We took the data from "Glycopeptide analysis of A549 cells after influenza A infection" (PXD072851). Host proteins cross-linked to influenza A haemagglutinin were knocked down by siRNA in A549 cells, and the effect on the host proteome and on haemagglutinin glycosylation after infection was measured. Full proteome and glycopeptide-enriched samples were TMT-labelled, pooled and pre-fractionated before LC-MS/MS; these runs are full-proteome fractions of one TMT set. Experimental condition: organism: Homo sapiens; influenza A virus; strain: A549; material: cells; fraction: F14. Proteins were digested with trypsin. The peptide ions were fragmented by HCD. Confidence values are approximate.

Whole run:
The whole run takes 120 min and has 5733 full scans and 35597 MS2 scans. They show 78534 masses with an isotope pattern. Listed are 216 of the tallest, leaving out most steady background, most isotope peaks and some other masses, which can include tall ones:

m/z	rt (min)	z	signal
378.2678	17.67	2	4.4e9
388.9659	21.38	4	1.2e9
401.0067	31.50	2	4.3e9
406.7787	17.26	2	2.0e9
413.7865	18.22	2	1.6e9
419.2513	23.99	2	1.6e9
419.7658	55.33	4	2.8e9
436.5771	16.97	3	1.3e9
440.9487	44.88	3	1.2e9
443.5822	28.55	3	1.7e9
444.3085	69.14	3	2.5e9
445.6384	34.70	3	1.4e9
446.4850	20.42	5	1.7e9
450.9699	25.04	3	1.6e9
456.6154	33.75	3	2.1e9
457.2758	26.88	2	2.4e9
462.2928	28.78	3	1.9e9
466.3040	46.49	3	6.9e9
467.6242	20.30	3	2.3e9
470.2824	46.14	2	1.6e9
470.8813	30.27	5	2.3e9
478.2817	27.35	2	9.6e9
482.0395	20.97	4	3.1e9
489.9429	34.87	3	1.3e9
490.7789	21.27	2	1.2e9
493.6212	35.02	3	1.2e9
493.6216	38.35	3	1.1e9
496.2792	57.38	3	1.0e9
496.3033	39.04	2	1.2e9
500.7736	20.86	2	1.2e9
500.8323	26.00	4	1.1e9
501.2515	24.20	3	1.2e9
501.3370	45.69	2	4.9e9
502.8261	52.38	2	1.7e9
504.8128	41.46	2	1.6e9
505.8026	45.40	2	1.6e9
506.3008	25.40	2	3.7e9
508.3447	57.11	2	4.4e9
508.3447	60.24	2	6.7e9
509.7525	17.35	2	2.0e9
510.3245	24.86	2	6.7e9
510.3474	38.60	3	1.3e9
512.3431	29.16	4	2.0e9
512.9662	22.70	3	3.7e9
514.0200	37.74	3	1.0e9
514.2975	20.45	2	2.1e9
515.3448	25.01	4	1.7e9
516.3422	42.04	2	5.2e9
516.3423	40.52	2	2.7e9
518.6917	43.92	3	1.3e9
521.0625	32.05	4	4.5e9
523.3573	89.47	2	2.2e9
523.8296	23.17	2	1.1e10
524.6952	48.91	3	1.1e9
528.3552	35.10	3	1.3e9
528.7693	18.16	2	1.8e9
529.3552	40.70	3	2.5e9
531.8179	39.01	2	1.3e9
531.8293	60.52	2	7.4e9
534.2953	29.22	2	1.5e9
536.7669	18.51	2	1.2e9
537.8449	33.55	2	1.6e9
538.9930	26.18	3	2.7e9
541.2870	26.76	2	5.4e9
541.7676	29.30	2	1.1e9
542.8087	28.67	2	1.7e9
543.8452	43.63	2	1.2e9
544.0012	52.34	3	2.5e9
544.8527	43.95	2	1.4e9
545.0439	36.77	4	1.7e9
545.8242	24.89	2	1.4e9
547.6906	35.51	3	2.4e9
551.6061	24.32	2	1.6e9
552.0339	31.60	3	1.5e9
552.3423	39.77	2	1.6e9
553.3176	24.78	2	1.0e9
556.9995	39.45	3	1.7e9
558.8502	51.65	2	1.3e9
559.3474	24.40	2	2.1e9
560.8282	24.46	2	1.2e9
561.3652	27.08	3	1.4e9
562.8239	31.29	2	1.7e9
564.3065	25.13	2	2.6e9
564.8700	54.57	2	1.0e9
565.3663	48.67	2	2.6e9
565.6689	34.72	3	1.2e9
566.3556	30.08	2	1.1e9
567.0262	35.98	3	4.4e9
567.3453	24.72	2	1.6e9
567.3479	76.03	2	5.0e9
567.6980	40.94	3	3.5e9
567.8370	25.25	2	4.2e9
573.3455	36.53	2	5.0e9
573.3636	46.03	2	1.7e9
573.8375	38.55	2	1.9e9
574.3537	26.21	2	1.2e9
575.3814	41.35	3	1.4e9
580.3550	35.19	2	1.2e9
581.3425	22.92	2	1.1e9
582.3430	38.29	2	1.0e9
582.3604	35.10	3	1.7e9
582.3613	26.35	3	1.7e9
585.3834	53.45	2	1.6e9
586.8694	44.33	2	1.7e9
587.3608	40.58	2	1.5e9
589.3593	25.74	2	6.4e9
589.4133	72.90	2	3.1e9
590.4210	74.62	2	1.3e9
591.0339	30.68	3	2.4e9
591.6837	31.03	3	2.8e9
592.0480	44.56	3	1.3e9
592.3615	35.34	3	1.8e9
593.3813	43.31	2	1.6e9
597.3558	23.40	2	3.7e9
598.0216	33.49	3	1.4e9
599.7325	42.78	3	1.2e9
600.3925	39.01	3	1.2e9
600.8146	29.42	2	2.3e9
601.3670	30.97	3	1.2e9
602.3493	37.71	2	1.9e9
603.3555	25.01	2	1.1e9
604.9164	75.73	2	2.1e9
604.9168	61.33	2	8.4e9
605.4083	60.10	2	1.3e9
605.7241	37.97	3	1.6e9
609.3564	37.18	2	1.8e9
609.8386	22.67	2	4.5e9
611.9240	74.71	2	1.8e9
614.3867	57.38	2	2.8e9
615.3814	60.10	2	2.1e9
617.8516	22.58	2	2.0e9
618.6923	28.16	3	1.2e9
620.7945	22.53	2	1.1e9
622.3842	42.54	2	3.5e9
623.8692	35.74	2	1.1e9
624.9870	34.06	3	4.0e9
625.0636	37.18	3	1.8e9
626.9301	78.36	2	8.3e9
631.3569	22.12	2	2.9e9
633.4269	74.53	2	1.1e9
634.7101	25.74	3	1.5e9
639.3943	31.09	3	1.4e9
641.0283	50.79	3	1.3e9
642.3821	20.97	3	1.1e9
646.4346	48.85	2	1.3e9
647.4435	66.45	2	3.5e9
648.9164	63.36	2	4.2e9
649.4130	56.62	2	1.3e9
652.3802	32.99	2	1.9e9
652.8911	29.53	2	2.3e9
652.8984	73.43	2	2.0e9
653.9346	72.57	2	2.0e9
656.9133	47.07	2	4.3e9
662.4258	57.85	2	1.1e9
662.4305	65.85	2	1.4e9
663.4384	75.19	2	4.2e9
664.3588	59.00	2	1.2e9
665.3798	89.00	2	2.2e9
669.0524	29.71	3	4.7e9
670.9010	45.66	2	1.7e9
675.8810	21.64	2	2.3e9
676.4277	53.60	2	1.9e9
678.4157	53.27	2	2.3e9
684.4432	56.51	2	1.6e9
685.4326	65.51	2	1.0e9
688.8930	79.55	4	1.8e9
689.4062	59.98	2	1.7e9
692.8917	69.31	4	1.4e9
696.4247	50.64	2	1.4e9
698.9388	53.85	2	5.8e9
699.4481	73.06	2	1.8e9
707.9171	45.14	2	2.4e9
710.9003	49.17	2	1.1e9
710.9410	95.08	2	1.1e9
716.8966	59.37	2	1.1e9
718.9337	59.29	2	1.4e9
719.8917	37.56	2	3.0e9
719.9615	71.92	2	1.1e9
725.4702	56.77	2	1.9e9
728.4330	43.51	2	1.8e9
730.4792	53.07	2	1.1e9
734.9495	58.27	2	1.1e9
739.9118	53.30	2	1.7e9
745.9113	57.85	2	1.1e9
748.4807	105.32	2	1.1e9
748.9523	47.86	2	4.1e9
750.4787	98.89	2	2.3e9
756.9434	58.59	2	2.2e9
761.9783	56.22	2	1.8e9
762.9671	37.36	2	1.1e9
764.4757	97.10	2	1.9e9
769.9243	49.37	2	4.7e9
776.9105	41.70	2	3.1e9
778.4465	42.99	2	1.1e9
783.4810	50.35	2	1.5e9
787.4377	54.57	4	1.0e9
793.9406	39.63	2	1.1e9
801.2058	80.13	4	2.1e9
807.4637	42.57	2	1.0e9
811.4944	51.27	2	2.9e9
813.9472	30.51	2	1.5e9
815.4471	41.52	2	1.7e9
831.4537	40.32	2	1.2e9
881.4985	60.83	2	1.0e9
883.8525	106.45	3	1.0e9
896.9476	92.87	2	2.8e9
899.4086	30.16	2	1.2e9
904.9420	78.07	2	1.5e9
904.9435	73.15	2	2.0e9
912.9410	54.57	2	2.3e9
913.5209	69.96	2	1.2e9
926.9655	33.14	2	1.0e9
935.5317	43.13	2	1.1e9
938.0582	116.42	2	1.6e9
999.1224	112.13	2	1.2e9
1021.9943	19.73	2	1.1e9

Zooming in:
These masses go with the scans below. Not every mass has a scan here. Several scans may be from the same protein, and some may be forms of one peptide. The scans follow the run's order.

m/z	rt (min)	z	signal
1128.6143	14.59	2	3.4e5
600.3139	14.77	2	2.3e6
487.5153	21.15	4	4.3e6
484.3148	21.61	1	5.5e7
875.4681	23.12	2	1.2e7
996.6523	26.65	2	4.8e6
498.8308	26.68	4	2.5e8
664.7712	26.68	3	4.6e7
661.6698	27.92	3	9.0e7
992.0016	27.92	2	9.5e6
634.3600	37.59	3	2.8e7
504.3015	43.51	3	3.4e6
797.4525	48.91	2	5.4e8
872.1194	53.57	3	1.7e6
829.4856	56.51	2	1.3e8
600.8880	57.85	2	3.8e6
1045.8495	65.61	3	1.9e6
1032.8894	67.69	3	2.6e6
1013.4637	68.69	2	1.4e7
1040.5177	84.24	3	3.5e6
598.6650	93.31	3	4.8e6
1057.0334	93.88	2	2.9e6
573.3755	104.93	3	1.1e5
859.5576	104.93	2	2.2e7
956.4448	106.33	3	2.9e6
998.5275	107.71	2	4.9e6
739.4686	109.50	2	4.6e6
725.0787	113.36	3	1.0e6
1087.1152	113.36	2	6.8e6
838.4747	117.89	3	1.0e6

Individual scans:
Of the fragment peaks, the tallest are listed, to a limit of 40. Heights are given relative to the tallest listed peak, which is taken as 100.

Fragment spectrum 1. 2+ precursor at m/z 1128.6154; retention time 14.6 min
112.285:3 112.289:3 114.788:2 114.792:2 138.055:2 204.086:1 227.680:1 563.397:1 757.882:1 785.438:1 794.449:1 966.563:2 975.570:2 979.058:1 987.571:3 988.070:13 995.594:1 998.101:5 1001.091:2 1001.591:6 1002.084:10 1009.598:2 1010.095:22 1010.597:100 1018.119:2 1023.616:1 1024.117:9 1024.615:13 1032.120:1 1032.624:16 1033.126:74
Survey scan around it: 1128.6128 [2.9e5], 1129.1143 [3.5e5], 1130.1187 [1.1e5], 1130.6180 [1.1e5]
What each peak is: nothing assigned
ID: no reliable match

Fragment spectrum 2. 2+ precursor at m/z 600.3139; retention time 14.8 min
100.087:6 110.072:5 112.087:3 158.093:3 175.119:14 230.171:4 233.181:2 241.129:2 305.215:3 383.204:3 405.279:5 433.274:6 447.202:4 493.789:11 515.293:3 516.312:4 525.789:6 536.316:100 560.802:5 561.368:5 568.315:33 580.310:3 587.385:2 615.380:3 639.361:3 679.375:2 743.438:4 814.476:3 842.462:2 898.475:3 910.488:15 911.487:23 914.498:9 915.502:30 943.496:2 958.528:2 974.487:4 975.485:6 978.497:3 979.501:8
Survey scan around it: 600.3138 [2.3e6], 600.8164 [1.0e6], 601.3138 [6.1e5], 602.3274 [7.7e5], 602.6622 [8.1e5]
What each peak is: y1+ +R at 175.119, b1+ +(+304.21)-Q at 433.274, b2+ +M(+15.99) at 580.310, b3+ +V at 679.375, y1-NH3+ at 158.093, b2-CH4SO+ at 516.312, b3-CH4SO+ at 615.380, b4-CH4SO+ at 743.438, b5-CH4SO+ at 814.476, a1+ at 405.279, precursor-CH4SO++ at 568.315, R-NH3 immonium at 112.087, cleaved tag at 305.215
ID: (+304.21)-QM(+15.99)VQAM(+15.99)R [about even]

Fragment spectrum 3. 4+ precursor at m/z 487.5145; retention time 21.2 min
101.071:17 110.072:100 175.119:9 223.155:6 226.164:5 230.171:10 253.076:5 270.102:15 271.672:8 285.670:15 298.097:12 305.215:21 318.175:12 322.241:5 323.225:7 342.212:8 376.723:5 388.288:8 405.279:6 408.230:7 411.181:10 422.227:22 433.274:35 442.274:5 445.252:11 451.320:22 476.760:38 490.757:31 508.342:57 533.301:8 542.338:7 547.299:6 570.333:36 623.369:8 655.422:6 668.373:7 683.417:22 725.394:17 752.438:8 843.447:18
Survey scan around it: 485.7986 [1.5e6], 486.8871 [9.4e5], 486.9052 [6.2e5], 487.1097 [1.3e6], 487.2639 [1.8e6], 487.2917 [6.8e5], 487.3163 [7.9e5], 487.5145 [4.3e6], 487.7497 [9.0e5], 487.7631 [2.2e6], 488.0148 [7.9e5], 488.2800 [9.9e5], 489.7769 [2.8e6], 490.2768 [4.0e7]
What each peak is: y1+ +K(+304.21) at 451.320, y1++ at 226.164, y2+ +G at 508.342, y3+ +C(+57.02) at 668.373, y4+ +G at 725.394, b1+ +(+304.21)-Q at 433.274, b2+ +H at 570.333, b2++ at 285.670, b3+ +I at 683.417, b3++ at 342.212, b4+ +C(+57.02) at 843.447, b4++ at 422.227, b5++ +H at 490.757, b6++ +I at 547.299, a1+ at 405.279, a2+ at 542.338, a3+ at 655.422, C(+57.02)H-CO internal at 270.102, C(+57.02)H internal at 298.097, HIC(+57.02) internal at 411.181, Q immonium at 101.071, H immonium at 110.072, cleaved tag at 305.215
ID: (+304.21)-QHIC(+57.02)HIQGC(+57.02)GK(+304.21) at M+1 [more likely than not]; or (+304.21)-QHIC(+57.02)HIEGC(+57.02)GK(+304.21) [less likely]
Different peptides fit this precursor.

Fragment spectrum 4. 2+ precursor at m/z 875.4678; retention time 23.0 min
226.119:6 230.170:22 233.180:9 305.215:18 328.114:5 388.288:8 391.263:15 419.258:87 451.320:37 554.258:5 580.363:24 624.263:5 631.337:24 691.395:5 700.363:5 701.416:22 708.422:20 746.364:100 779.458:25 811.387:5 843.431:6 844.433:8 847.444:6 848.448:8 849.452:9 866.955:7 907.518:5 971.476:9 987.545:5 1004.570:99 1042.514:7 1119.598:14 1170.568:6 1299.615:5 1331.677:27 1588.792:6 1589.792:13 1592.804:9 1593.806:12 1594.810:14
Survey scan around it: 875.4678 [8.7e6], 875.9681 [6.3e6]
What each peak is: y1+ +K(+304.21) at 451.320, y2+ +E at 580.363, y3+ +Q at 708.422, y4+ +A at 779.458, y5+ +Q at 907.518, y6+ +P at 1004.570, y7+ +D at 1119.598, y9+ +PD at 1331.677, b1+ +(+304.21)-N at 419.258, b3+ +PD at 631.337, b4+ +D at 746.364, b6+ +PQ at 971.476, b7+ +A at 1042.514, b8+ +Q at 1170.568, b9+ +E at 1299.615, y3-NH3+ at 691.395, y6-NH3+ at 987.545, a1+ at 391.263, precursor-NH3++ at 866.955, PQ internal at 226.119, PDD internal at 328.114, PQAQE internal at 554.258, PDDPQA internal at 624.263, cleaved tag at 305.215
ID: (+304.21)-NPDDPQAQEK(+304.21) [almost certain]

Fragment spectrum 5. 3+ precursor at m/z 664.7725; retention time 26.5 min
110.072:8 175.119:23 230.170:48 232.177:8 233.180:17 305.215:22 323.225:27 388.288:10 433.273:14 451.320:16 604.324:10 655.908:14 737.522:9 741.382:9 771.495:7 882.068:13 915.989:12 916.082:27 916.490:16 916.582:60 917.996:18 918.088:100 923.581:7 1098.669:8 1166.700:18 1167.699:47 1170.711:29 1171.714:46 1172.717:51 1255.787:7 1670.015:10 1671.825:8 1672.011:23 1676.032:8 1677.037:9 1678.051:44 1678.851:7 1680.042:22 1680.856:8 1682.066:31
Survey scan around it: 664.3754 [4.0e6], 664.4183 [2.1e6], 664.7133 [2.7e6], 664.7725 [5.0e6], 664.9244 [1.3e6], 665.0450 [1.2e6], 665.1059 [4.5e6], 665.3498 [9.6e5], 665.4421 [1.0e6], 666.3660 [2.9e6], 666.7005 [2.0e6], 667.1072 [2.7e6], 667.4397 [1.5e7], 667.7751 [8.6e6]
What each peak is: y1+ +K(+304.21) at 451.320, y6+ at 1255.787, b1+ +(+304.21)-K(+304.21) at 737.522, b3+ +GE at 923.581, b6++ +SVK(+304.21) at 771.495, cleaved tag at 305.215
ID: (+304.21)-K(+304.21)GESVK(+304.21)K(+304.21) [highly likely]

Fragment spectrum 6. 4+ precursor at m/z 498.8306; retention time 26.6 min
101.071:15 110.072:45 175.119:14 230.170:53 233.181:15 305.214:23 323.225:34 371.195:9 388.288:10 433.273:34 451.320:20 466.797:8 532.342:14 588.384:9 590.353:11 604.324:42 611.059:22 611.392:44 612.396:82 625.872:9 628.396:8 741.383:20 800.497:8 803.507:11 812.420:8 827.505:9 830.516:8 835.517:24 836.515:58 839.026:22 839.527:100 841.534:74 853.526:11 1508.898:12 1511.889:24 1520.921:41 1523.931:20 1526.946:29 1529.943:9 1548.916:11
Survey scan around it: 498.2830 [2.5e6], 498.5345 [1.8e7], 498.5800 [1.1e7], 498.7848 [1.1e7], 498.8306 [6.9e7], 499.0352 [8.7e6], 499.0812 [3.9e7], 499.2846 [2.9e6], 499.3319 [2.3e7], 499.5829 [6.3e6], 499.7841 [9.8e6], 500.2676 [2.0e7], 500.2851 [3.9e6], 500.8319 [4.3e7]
What each peak is: y1+ +K(+304.21) at 451.320, y6++ at 628.396, cleaved tag at 305.214
ID: (+304.21)-K(+304.21)GESVK(+304.21)K(+304.21) [highly likely]

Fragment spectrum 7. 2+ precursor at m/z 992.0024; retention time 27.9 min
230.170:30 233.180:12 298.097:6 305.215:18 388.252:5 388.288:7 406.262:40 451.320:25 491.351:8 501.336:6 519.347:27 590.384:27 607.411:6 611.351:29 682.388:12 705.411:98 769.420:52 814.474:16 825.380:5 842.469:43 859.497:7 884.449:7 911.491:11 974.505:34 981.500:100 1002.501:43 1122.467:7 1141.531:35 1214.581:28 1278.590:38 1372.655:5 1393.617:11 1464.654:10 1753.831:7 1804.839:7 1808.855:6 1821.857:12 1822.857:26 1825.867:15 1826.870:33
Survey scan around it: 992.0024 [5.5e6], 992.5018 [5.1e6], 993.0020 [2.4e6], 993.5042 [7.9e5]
What each peak is: y1+ +K(+304.21) at 451.320, y2+ +C(+57.02) at 611.351, y3+ +A at 682.388, y4+ +S at 769.420, y5+ +D at 884.449, y6+ +P at 981.500, y7+ +C(+57.02) at 1141.531, y8+ +H at 1278.590, y9+ +D at 1393.617, y10+ +A at 1464.654, b1+ +(+304.21)-T at 406.262, b2+ +I at 519.347, b3+ +A at 590.384, b4+ +D at 705.411, b5+ +H at 842.469, b6+ +C(+57.02) at 1002.501, b8+ +PD at 1214.581, b10+ +SA at 1372.655, b2-H2O+ at 501.336, a2+ at 491.351, a5+ at 814.474, a6+ at 974.505, HC(+57.02) internal at 298.097, cleaved tag at 305.215
ID: (+304.21)-TIADHC(+57.02)PDSAC(+57.02)K(+304.21) [almost certain]

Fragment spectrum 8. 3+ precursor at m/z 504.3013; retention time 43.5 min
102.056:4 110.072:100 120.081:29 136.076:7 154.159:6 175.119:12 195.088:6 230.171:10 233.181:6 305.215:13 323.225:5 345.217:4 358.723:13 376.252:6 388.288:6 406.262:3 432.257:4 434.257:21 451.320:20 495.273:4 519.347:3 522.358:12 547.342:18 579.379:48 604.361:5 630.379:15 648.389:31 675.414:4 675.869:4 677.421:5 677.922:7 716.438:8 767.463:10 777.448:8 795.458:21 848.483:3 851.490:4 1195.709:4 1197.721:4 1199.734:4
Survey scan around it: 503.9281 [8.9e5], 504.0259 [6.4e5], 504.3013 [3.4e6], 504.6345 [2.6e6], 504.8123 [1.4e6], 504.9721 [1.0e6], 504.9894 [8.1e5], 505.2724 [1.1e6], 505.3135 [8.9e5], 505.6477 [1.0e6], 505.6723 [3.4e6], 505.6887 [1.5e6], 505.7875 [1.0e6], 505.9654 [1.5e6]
What each peak is: y1+ +K(+304.21) at 451.320, y2+ +A at 522.358, y3+ +G at 579.379, y4+ +H at 716.438, y4++ at 358.723, y5++ +F at 432.257, b1+ +(+304.21)-E at 434.257, b2+ +I at 547.342, b3+ +T at 648.389, b4+ +F at 795.458, b6++ +HG at 495.273, b3-H2O+ at 630.379, b4-H2O+ at 777.448, a1+ at 406.262, a2+ at 519.347, a4+ at 767.463, HG internal at 195.088, E immonium at 102.056, H immonium at 110.072, F immonium at 120.081, cleaved tag at 305.215
ID: (+304.21)-EITFHGAK(+304.21) [almost certain]

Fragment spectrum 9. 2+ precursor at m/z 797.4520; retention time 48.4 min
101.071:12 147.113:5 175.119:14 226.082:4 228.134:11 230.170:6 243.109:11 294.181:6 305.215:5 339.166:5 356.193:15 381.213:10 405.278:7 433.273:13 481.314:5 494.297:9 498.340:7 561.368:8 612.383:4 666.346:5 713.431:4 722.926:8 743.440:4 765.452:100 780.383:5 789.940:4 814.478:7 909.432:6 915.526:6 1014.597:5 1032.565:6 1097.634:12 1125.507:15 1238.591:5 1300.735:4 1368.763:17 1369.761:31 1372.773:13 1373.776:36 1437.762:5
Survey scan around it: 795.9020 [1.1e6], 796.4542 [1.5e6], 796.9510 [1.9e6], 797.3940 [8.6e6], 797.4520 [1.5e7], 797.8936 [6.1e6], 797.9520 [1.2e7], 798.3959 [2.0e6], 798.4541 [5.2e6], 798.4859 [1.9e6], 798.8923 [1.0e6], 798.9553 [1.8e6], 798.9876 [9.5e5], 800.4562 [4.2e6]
What each peak is: y1+ +R at 175.119, y4+ +PLI at 498.340, y5+ +N at 612.383, y6+ +T at 713.431, y7+ +T at 814.478, y8+ +T at 915.526, y9+ +V at 1014.597, b1+ +(+304.21)-Q at 433.273, y4-NH3+ at 481.314, y10-CH4SO+ at 1097.634, b7-CH4SO+ at 1032.565, a1+ at 405.278, precursor-CH4SO++ at 765.452, Q immonium at 101.071, cleaved tag at 305.215
ID: (+304.21)-QM(+15.99)VTTTNPLIR [about even]; or (+304.21)-QM(+15.99)VTTTNPIIR [about even]
These differ only by I and L, which have the same mass.

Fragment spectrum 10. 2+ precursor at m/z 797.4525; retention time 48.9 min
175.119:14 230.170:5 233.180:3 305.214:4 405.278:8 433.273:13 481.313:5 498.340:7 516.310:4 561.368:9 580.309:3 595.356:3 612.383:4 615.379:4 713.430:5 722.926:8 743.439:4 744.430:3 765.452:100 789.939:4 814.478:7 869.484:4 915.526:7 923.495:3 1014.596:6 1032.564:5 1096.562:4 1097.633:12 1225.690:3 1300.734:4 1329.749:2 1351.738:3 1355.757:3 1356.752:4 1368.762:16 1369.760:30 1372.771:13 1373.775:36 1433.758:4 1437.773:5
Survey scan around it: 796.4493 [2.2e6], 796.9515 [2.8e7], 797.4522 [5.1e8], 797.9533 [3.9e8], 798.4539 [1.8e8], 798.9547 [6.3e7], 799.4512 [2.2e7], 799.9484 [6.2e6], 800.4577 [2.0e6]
What each peak is: y1+ +R at 175.119, y4+ +PLI at 498.340, y5+ +N at 612.383, y6+ +T at 713.430, y7+ +T at 814.478, y8+ +T at 915.526, y9+ +V at 1014.596, b1+ +(+304.21)-Q at 433.273, b2+ +M(+15.99) at 580.309, b7+ at 1096.562, y4-NH3+ at 481.313, y5-NH3+ at 595.356, y10-CH4SO+ at 1097.633, b2-CH4SO+ at 516.310, b3-CH4SO+ at 615.379, b7-CH4SO+ at 1032.564, a1+ at 405.278, precursor-CH4SO++ at 765.452, cleaved tag at 305.214
ID: (+304.21)-QM(+15.99)VTTTNPLIR [about even]; or (+304.21)-QM(+15.99)VTTTNPIIR [about even]
These differ only by I and L, which have the same mass.

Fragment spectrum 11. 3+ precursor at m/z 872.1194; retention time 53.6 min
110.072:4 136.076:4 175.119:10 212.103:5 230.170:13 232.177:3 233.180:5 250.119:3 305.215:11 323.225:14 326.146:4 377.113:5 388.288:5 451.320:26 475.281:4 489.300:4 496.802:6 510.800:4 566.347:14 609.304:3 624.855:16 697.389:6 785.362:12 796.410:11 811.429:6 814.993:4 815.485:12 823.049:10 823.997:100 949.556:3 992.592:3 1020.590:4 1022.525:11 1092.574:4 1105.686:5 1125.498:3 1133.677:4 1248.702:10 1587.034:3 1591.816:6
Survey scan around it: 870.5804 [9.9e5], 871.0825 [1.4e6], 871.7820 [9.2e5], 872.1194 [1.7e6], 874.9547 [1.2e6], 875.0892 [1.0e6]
What each peak is: y1+ +K(+304.21) at 451.320, y2+ +D at 566.347, y3+ +M at 697.389, y4+ +N at 811.429, y6+ +PN at 1022.525, b5+ at 949.556, b5++ at 475.281, b6+ +A at 1020.590, b6++ at 510.800, b7+ +L at 1133.677, b8+ +N(+0.98) at 1248.702, b8++ at 624.855, b12+ at 1591.816, b12++ at 796.410, a6+ at 992.592, a7+ at 1105.686, PNN internal at 326.146, cleaved tag at 305.215
ID: (+304.21)-RFVQNALN(+0.98)GNGDPNNMDK(+304.21) at M+1 [more likely than not]; or (+304.21)-RFVQNALDGNGDPNNMDK(+304.21) at M+1 [less likely]

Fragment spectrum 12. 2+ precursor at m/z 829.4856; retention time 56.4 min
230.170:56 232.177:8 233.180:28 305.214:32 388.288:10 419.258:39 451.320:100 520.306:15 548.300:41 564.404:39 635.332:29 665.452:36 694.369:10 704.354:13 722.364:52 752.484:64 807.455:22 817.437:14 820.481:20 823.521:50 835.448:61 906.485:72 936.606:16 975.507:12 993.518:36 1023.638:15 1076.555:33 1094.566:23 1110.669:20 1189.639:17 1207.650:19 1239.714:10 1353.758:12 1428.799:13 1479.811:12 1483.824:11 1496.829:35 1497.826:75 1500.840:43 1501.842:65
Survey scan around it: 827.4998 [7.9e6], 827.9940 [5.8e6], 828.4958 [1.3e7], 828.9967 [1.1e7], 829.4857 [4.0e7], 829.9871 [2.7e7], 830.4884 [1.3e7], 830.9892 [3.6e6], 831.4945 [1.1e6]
What each peak is: y1+ +K(+304.21) at 451.320, y2+ +L at 564.404, y3+ +T at 665.452, y4+ +S at 752.484, y5+ +A at 823.521, y6+ +L at 936.606, y7+ +S at 1023.638, y8+ +S at 1110.669, y9+ +E at 1239.714, b1+ +(+304.21)-N at 419.258, b2+ +E at 548.300, b3+ +S at 635.332, b4+ +S at 722.364, b5+ +L at 835.448, b6+ +A at 906.485, b7+ +S at 993.518, b8+ +T at 1094.566, b9+ +L at 1207.650, b4-H2O+ at 704.354, b5-H2O+ at 817.437, b7-H2O+ at 975.507, b8-H2O+ at 1076.555, b9-H2O+ at 1189.639, a2+ at 520.306, a4+ at 694.369, a5+ at 807.455, precursor-H2O++ at 820.481, cleaved tag at 305.214
ID: (+304.21)-NESSLASTLK(+304.21) [almost certain]

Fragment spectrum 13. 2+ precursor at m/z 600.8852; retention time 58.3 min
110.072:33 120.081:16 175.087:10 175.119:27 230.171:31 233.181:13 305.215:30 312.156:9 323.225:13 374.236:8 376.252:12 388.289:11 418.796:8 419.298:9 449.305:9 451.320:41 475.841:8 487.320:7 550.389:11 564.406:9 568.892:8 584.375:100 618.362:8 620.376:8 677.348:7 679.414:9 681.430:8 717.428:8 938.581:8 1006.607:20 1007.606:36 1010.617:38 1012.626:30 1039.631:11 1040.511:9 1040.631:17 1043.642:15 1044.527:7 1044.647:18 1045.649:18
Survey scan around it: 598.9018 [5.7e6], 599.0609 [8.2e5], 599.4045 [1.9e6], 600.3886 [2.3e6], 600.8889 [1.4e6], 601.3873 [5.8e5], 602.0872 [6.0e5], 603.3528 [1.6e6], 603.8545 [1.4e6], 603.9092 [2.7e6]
What each peak is: nothing assigned
ID: none found

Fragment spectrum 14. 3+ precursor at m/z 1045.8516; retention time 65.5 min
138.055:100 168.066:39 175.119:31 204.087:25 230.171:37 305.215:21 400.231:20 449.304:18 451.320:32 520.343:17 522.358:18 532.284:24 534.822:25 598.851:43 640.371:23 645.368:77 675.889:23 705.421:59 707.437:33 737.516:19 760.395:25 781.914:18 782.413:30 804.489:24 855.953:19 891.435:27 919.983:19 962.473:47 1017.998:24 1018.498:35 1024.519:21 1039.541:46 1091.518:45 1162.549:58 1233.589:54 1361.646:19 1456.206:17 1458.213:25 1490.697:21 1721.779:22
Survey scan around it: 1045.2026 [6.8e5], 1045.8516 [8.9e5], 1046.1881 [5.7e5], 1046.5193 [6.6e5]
What each peak is: y1+ +R at 175.119, y5+ at 532.284, y7+ +EV at 760.395, y8+ +M at 891.435, y9+ +A at 962.473, y10+ +E at 1091.518, y11+ +A at 1162.549, y12+ +A at 1233.589, y13+ +Q at 1361.646, y14+ +E at 1490.697, y17+ +GSS at 1721.779, b1+ +(+304.21)-K(+304.21) at 737.516, b4++ +AME at 534.822, b5++ +Q at 598.851, precursor-CH4SO+++ at 1024.519, cleaved tag at 305.215
ID: (+304.21)-K(+304.21)AMEQM(+15.99)AGSSEQAAEAMEVASQAR [almost certain]

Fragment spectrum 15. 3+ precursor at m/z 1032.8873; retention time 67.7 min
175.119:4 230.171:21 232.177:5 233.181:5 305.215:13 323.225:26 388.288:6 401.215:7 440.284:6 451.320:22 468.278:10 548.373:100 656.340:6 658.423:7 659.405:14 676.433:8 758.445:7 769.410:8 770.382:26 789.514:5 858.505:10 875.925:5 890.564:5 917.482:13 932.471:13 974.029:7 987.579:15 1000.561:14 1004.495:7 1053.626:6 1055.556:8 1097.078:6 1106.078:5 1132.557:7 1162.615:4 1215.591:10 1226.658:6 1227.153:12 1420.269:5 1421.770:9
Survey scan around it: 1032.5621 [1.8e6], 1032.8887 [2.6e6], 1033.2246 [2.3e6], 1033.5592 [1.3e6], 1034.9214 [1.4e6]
What each peak is: nothing assigned
ID: none found

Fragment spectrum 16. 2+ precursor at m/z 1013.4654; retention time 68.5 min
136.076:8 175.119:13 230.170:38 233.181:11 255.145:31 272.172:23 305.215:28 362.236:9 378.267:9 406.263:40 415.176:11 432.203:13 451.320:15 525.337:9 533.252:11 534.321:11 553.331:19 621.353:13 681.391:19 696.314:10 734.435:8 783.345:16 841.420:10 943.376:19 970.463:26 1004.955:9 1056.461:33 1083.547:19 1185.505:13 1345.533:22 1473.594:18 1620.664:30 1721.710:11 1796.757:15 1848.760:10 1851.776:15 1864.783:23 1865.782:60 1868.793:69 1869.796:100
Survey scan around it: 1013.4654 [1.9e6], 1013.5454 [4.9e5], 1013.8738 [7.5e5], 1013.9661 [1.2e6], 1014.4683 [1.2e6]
What each peak is: y1+ +R at 175.119, y2+ +P at 272.172, y3+ +C(+57.02) at 432.203, y4+ +T at 533.252, y5+ +Y at 696.314, y6+ +S at 783.345, y7+ +C(+57.02) at 943.376, y8+ +L at 1056.461, y9+ +E at 1185.505, y10+ +C(+57.02) at 1345.533, y11+ +Q at 1473.594, y12+ +F at 1620.664, b1+ +(+304.21)-T at 406.263, b2+ +F at 553.331, b3+ +Q at 681.391, b4+ +C(+57.02) at 841.420, b5+ +E at 970.463, b6+ +L at 1083.547, y2-NH3+ at 255.145, y3-NH3+ at 415.176, a1+ at 378.267, a2+ at 525.337, precursor-NH3++ at 1004.955, Y immonium at 136.076, cleaved tag at 305.215
ID: (+304.21)-TFQC(+57.02)ELC(+57.02)SYTC(+57.02)PR [almost certain]

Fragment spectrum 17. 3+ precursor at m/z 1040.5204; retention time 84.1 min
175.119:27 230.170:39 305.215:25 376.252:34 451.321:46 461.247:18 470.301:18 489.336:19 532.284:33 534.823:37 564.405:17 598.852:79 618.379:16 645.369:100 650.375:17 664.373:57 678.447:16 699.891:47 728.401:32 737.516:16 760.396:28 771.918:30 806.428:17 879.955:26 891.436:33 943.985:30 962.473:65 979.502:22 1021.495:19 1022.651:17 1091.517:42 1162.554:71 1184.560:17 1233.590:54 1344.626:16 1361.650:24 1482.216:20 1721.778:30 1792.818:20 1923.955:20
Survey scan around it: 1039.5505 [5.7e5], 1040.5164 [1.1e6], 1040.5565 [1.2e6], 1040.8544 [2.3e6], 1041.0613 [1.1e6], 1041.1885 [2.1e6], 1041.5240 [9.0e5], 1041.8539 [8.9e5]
Compared with scan 14, the neutral mass is about 15.99 Da lighter. Recurring here: that scan's y7+, y8+, y9+, y10+, y11+, y12+, y13+ and y17+.
What each peak is: y1+ +R at 175.119, y4+ +SQA at 461.247, y5+ +A at 532.284, y7+ +EV at 760.396, y8+ +M at 891.436, y9+ +A at 962.473, y10+ +E at 1091.517, y11+ +A at 1162.554, y12+ +A at 1233.590, y13+ +Q at 1361.650, y17+ at 1721.778, y18+ +A at 1792.818, b1+ +(+304.21)-K(+304.21) at 737.516, b3++ +AM at 470.301, b4++ +E at 534.823, b5++ +Q at 598.852, b6++ +M at 664.373, b7++ +A at 699.891, b8++ +G at 728.401, b9++ +S at 771.918, b11++ +SE at 879.955, b12++ +Q at 943.985, b13++ +A at 979.502, y13-NH3+ at 1344.626, b10-H2O++ at 806.428, cleaved tag at 305.215
ID: (+304.21)-K(+304.21)AMEQMAGSSEQAAEAMEVASQAR [almost certain]

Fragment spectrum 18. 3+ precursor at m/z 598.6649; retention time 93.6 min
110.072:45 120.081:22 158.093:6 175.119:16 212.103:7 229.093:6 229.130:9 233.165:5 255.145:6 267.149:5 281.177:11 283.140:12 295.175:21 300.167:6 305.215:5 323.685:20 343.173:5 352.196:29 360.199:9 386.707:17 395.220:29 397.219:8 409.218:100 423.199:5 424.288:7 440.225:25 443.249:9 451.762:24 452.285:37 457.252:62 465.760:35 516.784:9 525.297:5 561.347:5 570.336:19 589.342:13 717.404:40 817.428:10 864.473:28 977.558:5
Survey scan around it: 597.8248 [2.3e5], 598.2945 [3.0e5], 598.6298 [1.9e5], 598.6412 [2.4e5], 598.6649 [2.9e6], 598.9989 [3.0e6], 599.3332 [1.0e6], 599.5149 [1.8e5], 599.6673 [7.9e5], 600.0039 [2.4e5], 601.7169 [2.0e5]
What each peak is: y1+ +R at 175.119, y4+ +GGA at 360.199, y5+ +P at 457.252, y5++ at 229.130, y6+ +L at 570.336, y7+ +F at 717.404, y8+ +F at 864.473, y9+ +L at 977.558, b1+ +(+304.21)-F at 452.285, b2+ +H at 589.342, b2++ at 295.175, b3++ +G at 323.685, b4++ +G at 352.196, b5+ +N at 817.428, b5++ at 409.218, b6++ +L at 465.760, y1-NH3+ at 158.093, y4-NH3+ at 343.173, y5-NH3+ at 440.225, a1+ at 424.288, a2+ at 561.347, PGG internal at 212.103, GGN internal at 229.093, PGGA internal at 283.140, H immonium at 110.072, F immonium at 120.081, cleaved tag at 305.215
ID: (+304.21)-FHGGNLFFLPGGAR [almost certain]

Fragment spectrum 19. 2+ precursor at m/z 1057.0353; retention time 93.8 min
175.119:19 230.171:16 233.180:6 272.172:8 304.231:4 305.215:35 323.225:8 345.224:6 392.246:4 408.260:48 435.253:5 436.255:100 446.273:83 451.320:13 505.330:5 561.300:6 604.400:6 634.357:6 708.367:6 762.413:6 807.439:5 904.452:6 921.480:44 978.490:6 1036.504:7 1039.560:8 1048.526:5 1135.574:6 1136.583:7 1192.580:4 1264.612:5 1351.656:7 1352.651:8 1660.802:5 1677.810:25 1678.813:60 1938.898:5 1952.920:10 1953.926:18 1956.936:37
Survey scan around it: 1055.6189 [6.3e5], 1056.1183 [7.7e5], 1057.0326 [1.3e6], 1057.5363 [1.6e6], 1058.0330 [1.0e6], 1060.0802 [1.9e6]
What each peak is: y1+ +R at 175.119, y3+ +GL at 345.224, y4+ +T at 446.273, y5+ +D at 561.300, y6+ +F at 708.367, y7+ +V at 807.439, y8+ +N at 921.480, y9+ +D at 1036.504, y10+ +V at 1135.574, y11+ +E at 1264.612, y12+ +S at 1351.656, y15+ +PTQ at 1677.810, b1+ +(+304.21)-M at 436.255, b3+ +PT at 634.357, b4+ +Q at 762.413, b6+ +SE at 978.490, b8+ +VD at 1192.580, y8-NH3+ at 904.452, a1+ at 408.260, precursor-NH3++ at 1048.526, cleaved tag at 305.215, y10+ 13C at 1136.583, y12+ 13C at 1352.651
ID: (+304.21)-MPTQSEVDNVFDTGLR [almost certain]

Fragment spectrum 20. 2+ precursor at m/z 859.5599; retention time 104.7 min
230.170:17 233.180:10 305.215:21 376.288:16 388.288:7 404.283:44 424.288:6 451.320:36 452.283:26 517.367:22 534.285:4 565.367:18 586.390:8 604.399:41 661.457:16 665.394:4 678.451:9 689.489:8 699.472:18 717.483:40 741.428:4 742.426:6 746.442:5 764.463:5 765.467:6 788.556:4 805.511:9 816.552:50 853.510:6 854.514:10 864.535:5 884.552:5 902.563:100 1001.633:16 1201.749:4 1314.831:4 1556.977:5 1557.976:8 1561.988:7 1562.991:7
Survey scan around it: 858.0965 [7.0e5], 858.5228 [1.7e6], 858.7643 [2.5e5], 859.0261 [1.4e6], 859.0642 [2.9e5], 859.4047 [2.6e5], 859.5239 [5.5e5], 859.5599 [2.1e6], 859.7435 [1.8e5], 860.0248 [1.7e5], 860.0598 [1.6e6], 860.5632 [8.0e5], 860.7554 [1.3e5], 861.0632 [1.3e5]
What each peak is: y1+ +K(+304.21) at 451.320, y3+ +PL at 661.457, y5+ +SG at 805.511, y6+ +P at 902.563, y7+ +V at 1001.633, y9+ +SI at 1201.749, y10+ +L at 1314.831, b1+ +(+304.21)-V at 404.283, b2+ +L at 517.367, b3+ +S at 604.399, b4+ +I at 717.483, b5+ +V at 816.552, y6-H2O+ at 884.552, b3-H2O+ at 586.390, b4-H2O+ at 699.472, a1+ at 376.288, a4+ at 689.489, a5+ at 788.556, cleaved tag at 305.215
ID: (+304.21)-VLSIVPSGPLK(+304.21) [almost certain]

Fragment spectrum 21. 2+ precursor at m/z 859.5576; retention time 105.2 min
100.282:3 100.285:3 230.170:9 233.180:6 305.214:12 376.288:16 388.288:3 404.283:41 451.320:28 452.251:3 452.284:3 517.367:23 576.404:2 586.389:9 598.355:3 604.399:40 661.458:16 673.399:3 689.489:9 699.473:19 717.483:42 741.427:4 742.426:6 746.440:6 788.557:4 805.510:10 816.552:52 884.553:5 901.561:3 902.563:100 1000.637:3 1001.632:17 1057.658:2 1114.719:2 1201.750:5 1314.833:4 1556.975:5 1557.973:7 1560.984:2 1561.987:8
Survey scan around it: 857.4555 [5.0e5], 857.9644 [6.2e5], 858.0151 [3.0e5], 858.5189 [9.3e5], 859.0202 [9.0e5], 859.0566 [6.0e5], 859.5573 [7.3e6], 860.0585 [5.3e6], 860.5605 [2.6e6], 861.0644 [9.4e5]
Same precursor as scan 20. Shared peaks include scan 20's b5+, y1+, y3+, y5+, y6+, y7+, y9+ and y10+.
What each peak is: y1+ +K(+304.21) at 451.320, y3+ +PL at 661.458, y5+ +SG at 805.510, y6+ +P at 902.563, y7+ +V at 1001.632, y8+ +I at 1114.719, y9+ +S at 1201.750, y10+ +L at 1314.833, b1+ +(+304.21)-V at 404.283, b2+ +L at 517.367, b3+ +S at 604.399, b4+ +I at 717.483, b5+ +V at 816.552, b7+ +PS at 1000.637, b8+ +G at 1057.658, y6-H2O+ at 884.553, b3-H2O+ at 586.389, b4-H2O+ at 699.473, a1+ at 376.288, a3+ at 576.404, a4+ at 689.489, a5+ at 788.557, PSGPL internal at 452.251, cleaved tag at 305.214
ID: (+304.21)-VLSIVPSGPLK(+304.21) [almost certain]

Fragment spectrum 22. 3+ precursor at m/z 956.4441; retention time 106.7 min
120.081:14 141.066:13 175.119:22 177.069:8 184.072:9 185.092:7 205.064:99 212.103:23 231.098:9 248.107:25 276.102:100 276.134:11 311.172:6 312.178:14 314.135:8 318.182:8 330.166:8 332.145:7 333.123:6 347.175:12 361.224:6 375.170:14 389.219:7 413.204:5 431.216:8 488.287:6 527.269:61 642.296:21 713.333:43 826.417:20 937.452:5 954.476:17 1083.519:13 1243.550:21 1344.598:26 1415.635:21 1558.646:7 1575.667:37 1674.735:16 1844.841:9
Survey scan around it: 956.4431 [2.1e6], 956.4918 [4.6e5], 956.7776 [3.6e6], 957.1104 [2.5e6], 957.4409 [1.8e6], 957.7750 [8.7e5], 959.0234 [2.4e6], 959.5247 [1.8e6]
What each peak is: y1+ +R at 175.119, y2+ +H at 312.178, y4+ +SQ at 527.269, y5+ +D at 642.296, y6+ +A at 713.333, y7+ +I at 826.417, y8+ +Q at 954.476, y9+ +E at 1083.519, y10+ +C(+57.02) at 1243.550, y11+ +T at 1344.598, y12+ +A at 1415.635, y13+ +C(+57.02) at 1575.667, y14+ +V at 1674.735, y16+ +GL at 1844.841, b2+ +M(+15.99)G at 205.064, b3+ +A at 276.102, b4+ +V at 375.170, y8-NH3+ at 937.452, y13-NH3+ at 1558.646, b2-CH4SO+ at 141.066, b3-CH4SO+ at 212.103, b4-CH4SO+ at 311.172, a2+ at 177.069, a3+ at 248.107, a4+ at 347.175, TE internal at 231.098, AFG internal at 276.134, TTE-H2O internal at 314.135, VAF internal at 318.182, TEV internal at 330.166, TTE internal at 332.145, C(+57.02)AT internal at 333.123, AFGL internal at 389.219, VTTE internal at 431.216, F immonium at 120.081
ID: M(+15.99)GAVTTEVAFGLVC(+57.02)ATC(+57.02)EQIADSQHR [almost certain]

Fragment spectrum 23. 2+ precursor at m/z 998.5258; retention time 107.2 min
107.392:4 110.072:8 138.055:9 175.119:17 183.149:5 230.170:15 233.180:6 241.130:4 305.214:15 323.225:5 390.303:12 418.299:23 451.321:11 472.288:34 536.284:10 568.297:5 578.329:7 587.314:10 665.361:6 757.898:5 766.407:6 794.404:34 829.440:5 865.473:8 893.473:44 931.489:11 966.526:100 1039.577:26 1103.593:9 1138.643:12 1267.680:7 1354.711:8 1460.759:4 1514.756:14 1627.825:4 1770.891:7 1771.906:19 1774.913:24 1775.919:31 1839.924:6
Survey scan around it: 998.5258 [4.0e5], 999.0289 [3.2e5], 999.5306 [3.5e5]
What each peak is: y1+ +R at 175.119, y4+ +TLM(+15.99) at 536.284, b1+ +(+304.21)-L at 418.299, b2+ +C(+57.02) at 578.329, b3+ +S at 665.361, b4+ +E at 794.404, b5+ +V at 893.473, b10+ at 1460.759, y4-CH4SO+ at 472.288, y5-CH4SO+ at 587.314, y7-CH4SO+ at 829.440, y9-CH4SO+ at 1039.577, y10-CH4SO+ at 1138.643, y13-CH4SO+ at 1514.756, a1+ at 390.303, a4+ at 766.407, a5+ at 865.473, precursor-CH4SO++ at 966.526, PILED internal at 568.297, cleaved tag at 305.214
ID: (+304.21)-LC(+57.02)SEVPILEDTLM(+15.99)R [almost certain]

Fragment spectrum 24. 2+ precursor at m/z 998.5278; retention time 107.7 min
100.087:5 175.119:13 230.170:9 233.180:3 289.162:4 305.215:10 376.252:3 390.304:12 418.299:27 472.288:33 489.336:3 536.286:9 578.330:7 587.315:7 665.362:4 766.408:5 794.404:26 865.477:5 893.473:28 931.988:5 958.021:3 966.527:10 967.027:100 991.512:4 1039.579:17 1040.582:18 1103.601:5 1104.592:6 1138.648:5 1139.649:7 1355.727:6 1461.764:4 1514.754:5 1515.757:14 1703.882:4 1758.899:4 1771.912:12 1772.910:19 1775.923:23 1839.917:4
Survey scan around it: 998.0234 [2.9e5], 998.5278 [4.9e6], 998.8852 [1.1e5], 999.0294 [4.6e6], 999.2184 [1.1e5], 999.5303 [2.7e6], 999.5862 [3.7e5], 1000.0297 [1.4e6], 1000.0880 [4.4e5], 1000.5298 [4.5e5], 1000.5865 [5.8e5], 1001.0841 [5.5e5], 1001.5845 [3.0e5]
The same precursor as scan 23. The peaks in common include scan 23's b1+, b2+, b3+, b4+, b5+, y1+ and y4+.
What each peak is: y1+ +R at 175.119, y4+ +TLM(+15.99) at 536.286, b1+ +(+304.21)-L at 418.299, b2+ +C(+57.02) at 578.330, b3+ +S at 665.362, b4+ +E at 794.404, b5+ +V at 893.473, b7+ +PI at 1103.601, y4-CH4SO+ at 472.288, y5-CH4SO+ at 587.315, y9-CH4SO+ at 1039.579, y10-CH4SO+ at 1138.648, y13-CH4SO+ at 1514.754, a1+ at 390.304, a4+ at 766.408, a5+ at 865.477, precursor-CH4SO++ at 966.527, cleaved tag at 305.215, y9-CH4SO+ 13C at 1040.582, y10-CH4SO+ 13C at 1139.649
ID: (+304.21)-LC(+57.02)SEVPILEDTLM(+15.99)R [almost certain]

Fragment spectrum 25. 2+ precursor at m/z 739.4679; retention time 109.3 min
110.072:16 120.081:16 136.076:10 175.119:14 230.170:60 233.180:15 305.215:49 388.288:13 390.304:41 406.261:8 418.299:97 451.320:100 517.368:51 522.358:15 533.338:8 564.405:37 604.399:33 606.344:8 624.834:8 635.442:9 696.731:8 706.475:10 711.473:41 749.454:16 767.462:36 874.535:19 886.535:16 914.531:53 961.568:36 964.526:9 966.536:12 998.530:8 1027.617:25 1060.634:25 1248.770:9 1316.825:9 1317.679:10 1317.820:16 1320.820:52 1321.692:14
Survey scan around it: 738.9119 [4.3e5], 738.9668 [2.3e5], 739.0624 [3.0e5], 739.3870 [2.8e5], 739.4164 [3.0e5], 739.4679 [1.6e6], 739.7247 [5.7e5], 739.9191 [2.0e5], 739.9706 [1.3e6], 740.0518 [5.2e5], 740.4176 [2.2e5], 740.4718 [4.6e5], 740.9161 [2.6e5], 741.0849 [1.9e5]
What each peak is: y1+ +K(+304.21) at 451.320, y2+ +I at 564.405, y3+ +F at 711.473, y4+ +Y at 874.535, y5+ +S at 961.568, y6+ +V at 1060.634, b1+ +(+304.21)-L at 418.299, b2+ +V at 517.368, b3+ +S at 604.399, b4+ +Y at 767.462, b5+ +F at 914.531, b6+ +I at 1027.617, b4-H2O+ at 749.454, a1+ at 390.304, a5+ at 886.535, F immonium at 120.081, Y immonium at 136.076, cleaved tag at 305.215
ID: (+304.21)-LVSYFIK(+304.21) [almost certain]

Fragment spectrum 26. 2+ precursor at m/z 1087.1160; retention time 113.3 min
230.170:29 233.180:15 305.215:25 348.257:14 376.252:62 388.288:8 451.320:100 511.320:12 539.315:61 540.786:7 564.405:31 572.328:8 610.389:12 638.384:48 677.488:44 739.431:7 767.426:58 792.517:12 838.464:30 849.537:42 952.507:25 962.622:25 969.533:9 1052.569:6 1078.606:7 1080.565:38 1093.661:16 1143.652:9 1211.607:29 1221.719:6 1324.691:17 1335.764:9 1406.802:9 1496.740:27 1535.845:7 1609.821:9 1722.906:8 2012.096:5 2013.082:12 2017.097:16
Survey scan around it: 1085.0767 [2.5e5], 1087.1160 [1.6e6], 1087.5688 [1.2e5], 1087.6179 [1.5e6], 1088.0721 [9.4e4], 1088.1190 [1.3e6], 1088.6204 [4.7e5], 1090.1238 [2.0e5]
What each peak is: y1+ +K(+304.21) at 451.320, y2+ +I at 564.405, y3+ +L at 677.488, y4+ +D at 792.517, y5+ +G at 849.537, y6+ +L at 962.622, y7+ +M at 1093.661, y8+ +Q at 1221.719, y9+ +N at 1335.764, y10+ +A at 1406.802, y11+ +E at 1535.845, b1+ +(+304.21)-A at 376.252, b2+ +Y at 539.315, b3+ +V at 638.384, b4+ +E at 767.426, b5+ +A at 838.464, b6+ +N at 952.507, b7+ +Q at 1080.565, b8+ +M at 1211.607, b9+ +L at 1324.691, b11+ +GD at 1496.740, b12+ +L at 1609.821, b13+ +I at 1722.906, a1+ at 348.257, a2+ at 511.320, a3+ at 610.389, a4+ at 739.431, a7+ at 1052.569, precursor-NH3++ at 1078.606, cleaved tag at 305.215
ID: (+304.21)-AYVEANQMLGDLIK(+304.21) [almost certain]

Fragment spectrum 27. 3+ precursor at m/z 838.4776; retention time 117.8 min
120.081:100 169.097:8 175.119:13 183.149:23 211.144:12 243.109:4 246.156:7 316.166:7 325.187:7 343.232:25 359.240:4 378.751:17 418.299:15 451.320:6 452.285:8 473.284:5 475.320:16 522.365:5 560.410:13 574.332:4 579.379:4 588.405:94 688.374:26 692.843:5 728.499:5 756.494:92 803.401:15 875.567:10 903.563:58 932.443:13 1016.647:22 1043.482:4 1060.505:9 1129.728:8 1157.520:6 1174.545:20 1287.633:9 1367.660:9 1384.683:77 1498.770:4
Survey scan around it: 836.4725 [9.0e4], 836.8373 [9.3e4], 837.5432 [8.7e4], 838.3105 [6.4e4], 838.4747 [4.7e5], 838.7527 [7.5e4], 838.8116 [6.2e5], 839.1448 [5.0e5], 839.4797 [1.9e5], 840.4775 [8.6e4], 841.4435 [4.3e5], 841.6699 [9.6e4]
What each peak is: y1+ +R at 175.119, y2+ +A at 246.156, y3+ +L at 359.240, y4+ +N at 473.284, y5+ +T at 574.332, y6+ +N at 688.374, y7+ +D at 803.401, y8+ +E at 932.443, y9+ +Q at 1060.505, y10+ +N at 1174.545, y11+ +L at 1287.633, y12+ +P at 1384.683, y12++ at 692.843, b1+ +(+304.21)-L at 418.299, b2+ +G at 475.320, b3+ +L at 588.405, b5+ +PA at 756.494, b6+ +F at 903.563, b7+ +L at 1016.647, b8+ +L at 1129.728, y9-NH3+ at 1043.482, y10-NH3+ at 1157.520, y12-NH3+ at 1367.660, a3+ at 560.410, a5+ at 728.499, a6+ at 875.567, PA internal at 169.097, LP-CO internal at 183.149, LP internal at 211.144, NQ internal at 243.109, PAF internal at 316.166, PLN internal at 325.187, F immonium at 120.081
ID: (+304.21)-LGLPAFLLPLNQEDNTNLAR [almost certain]

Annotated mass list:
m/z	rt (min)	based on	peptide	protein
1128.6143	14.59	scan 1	unknown	-
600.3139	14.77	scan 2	(+304.21)-QM(+15.99)VQAM(+15.99)R (uncertain)	Matrix protein 1 (A0A481RWN4), if the peptide is right
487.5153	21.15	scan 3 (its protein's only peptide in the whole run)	(+304.21)-QHIC(+57.02)HIQGC(+57.02)GK(+304.21) at M+1 (uncertain)	SP1, if the peptide is right (rests on one peptide)
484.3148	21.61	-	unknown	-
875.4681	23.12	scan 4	(+304.21)-NPDDPQAQEK(+304.21)	DNAJB11
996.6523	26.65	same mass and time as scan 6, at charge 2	(+304.21)-K(+304.21)GESVK(+304.21)K(+304.21)	PCBP2
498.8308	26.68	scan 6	(+304.21)-K(+304.21)GESVK(+304.21)K(+304.21)	PCBP2
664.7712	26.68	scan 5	(+304.21)-K(+304.21)GESVK(+304.21)K(+304.21)	PCBP2
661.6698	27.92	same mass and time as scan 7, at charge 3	(+304.21)-TIADHC(+57.02)PDSAC(+57.02)K(+304.21)	CTNNA1
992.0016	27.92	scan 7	(+304.21)-TIADHC(+57.02)PDSAC(+57.02)K(+304.21)	CTNNA1
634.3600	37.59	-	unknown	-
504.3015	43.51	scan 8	(+304.21)-EITFHGAK(+304.21)	Matrix protein 1 (A0A481RWN4)
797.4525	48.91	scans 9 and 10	(+304.21)-QM(+15.99)VTTTNPLIR (I or L uncertain)	Matrix protein 1 (A0A481RWN4)
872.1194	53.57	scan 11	(+304.21)-RFVQNALN(+0.98)GNGDPNNMDK(+304.21) at M+1 (uncertain)	Matrix protein 1 (A0A481RWN4), if the peptide is right
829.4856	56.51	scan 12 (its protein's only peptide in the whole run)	(+304.21)-NESSLASTLK(+304.21)	VMA21 (rests on one peptide)
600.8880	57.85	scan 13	unknown	-
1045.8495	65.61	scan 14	(+304.21)-K(+304.21)AMEQM(+15.99)AGSSEQAAEAMEVASQAR	Matrix protein 1 (A0A481RWN4)
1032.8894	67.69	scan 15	unknown	-
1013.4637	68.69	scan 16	(+304.21)-TFQC(+57.02)ELC(+57.02)SYTC(+57.02)PR	CTCF
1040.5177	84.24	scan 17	(+304.21)-K(+304.21)AMEQMAGSSEQAAEAMEVASQAR	Matrix protein 1 (A0A481RWN4)
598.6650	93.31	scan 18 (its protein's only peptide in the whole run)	(+304.21)-FHGGNLFFLPGGAR	GFER (rests on one peptide)
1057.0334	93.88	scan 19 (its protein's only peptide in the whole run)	(+304.21)-MPTQSEVDNVFDTGLR	ATG101 (rests on one peptide)
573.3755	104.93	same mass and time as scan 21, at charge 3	(+304.21)-VLSIVPSGPLK(+304.21)	Matrix protein 1 (A0A481RWN4)
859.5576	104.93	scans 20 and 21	(+304.21)-VLSIVPSGPLK(+304.21)	Matrix protein 1 (A0A481RWN4)
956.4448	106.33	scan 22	M(+15.99)GAVTTEVAFGLVC(+57.02)ATC(+57.02)EQIADSQHR	a variant or close relative of Matrix protein 1 (A0A481RWN4)
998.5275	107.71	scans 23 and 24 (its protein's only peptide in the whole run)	(+304.21)-LC(+57.02)SEVPILEDTLM(+15.99)R	INTS1 (rests on one peptide)
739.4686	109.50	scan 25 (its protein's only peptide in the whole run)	(+304.21)-LVSYFIK(+304.21)	UPP1 (rests on one peptide)
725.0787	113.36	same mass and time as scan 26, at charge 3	(+304.21)-AYVEANQMLGDLIK(+304.21)	PC
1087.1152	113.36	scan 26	(+304.21)-AYVEANQMLGDLIK(+304.21)	PC
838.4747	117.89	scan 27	(+304.21)-LGLPAFLLPLNQEDNTNLAR	PRMT5

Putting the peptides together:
- Scans 8, 9, 10, 14, 17, 20, 21 and 22: 5 peptides of Matrix protein 1 (M1, A0A481RWN4, Influenza A virus) or of its close relatives. Scans 2 and 11 may belong here too.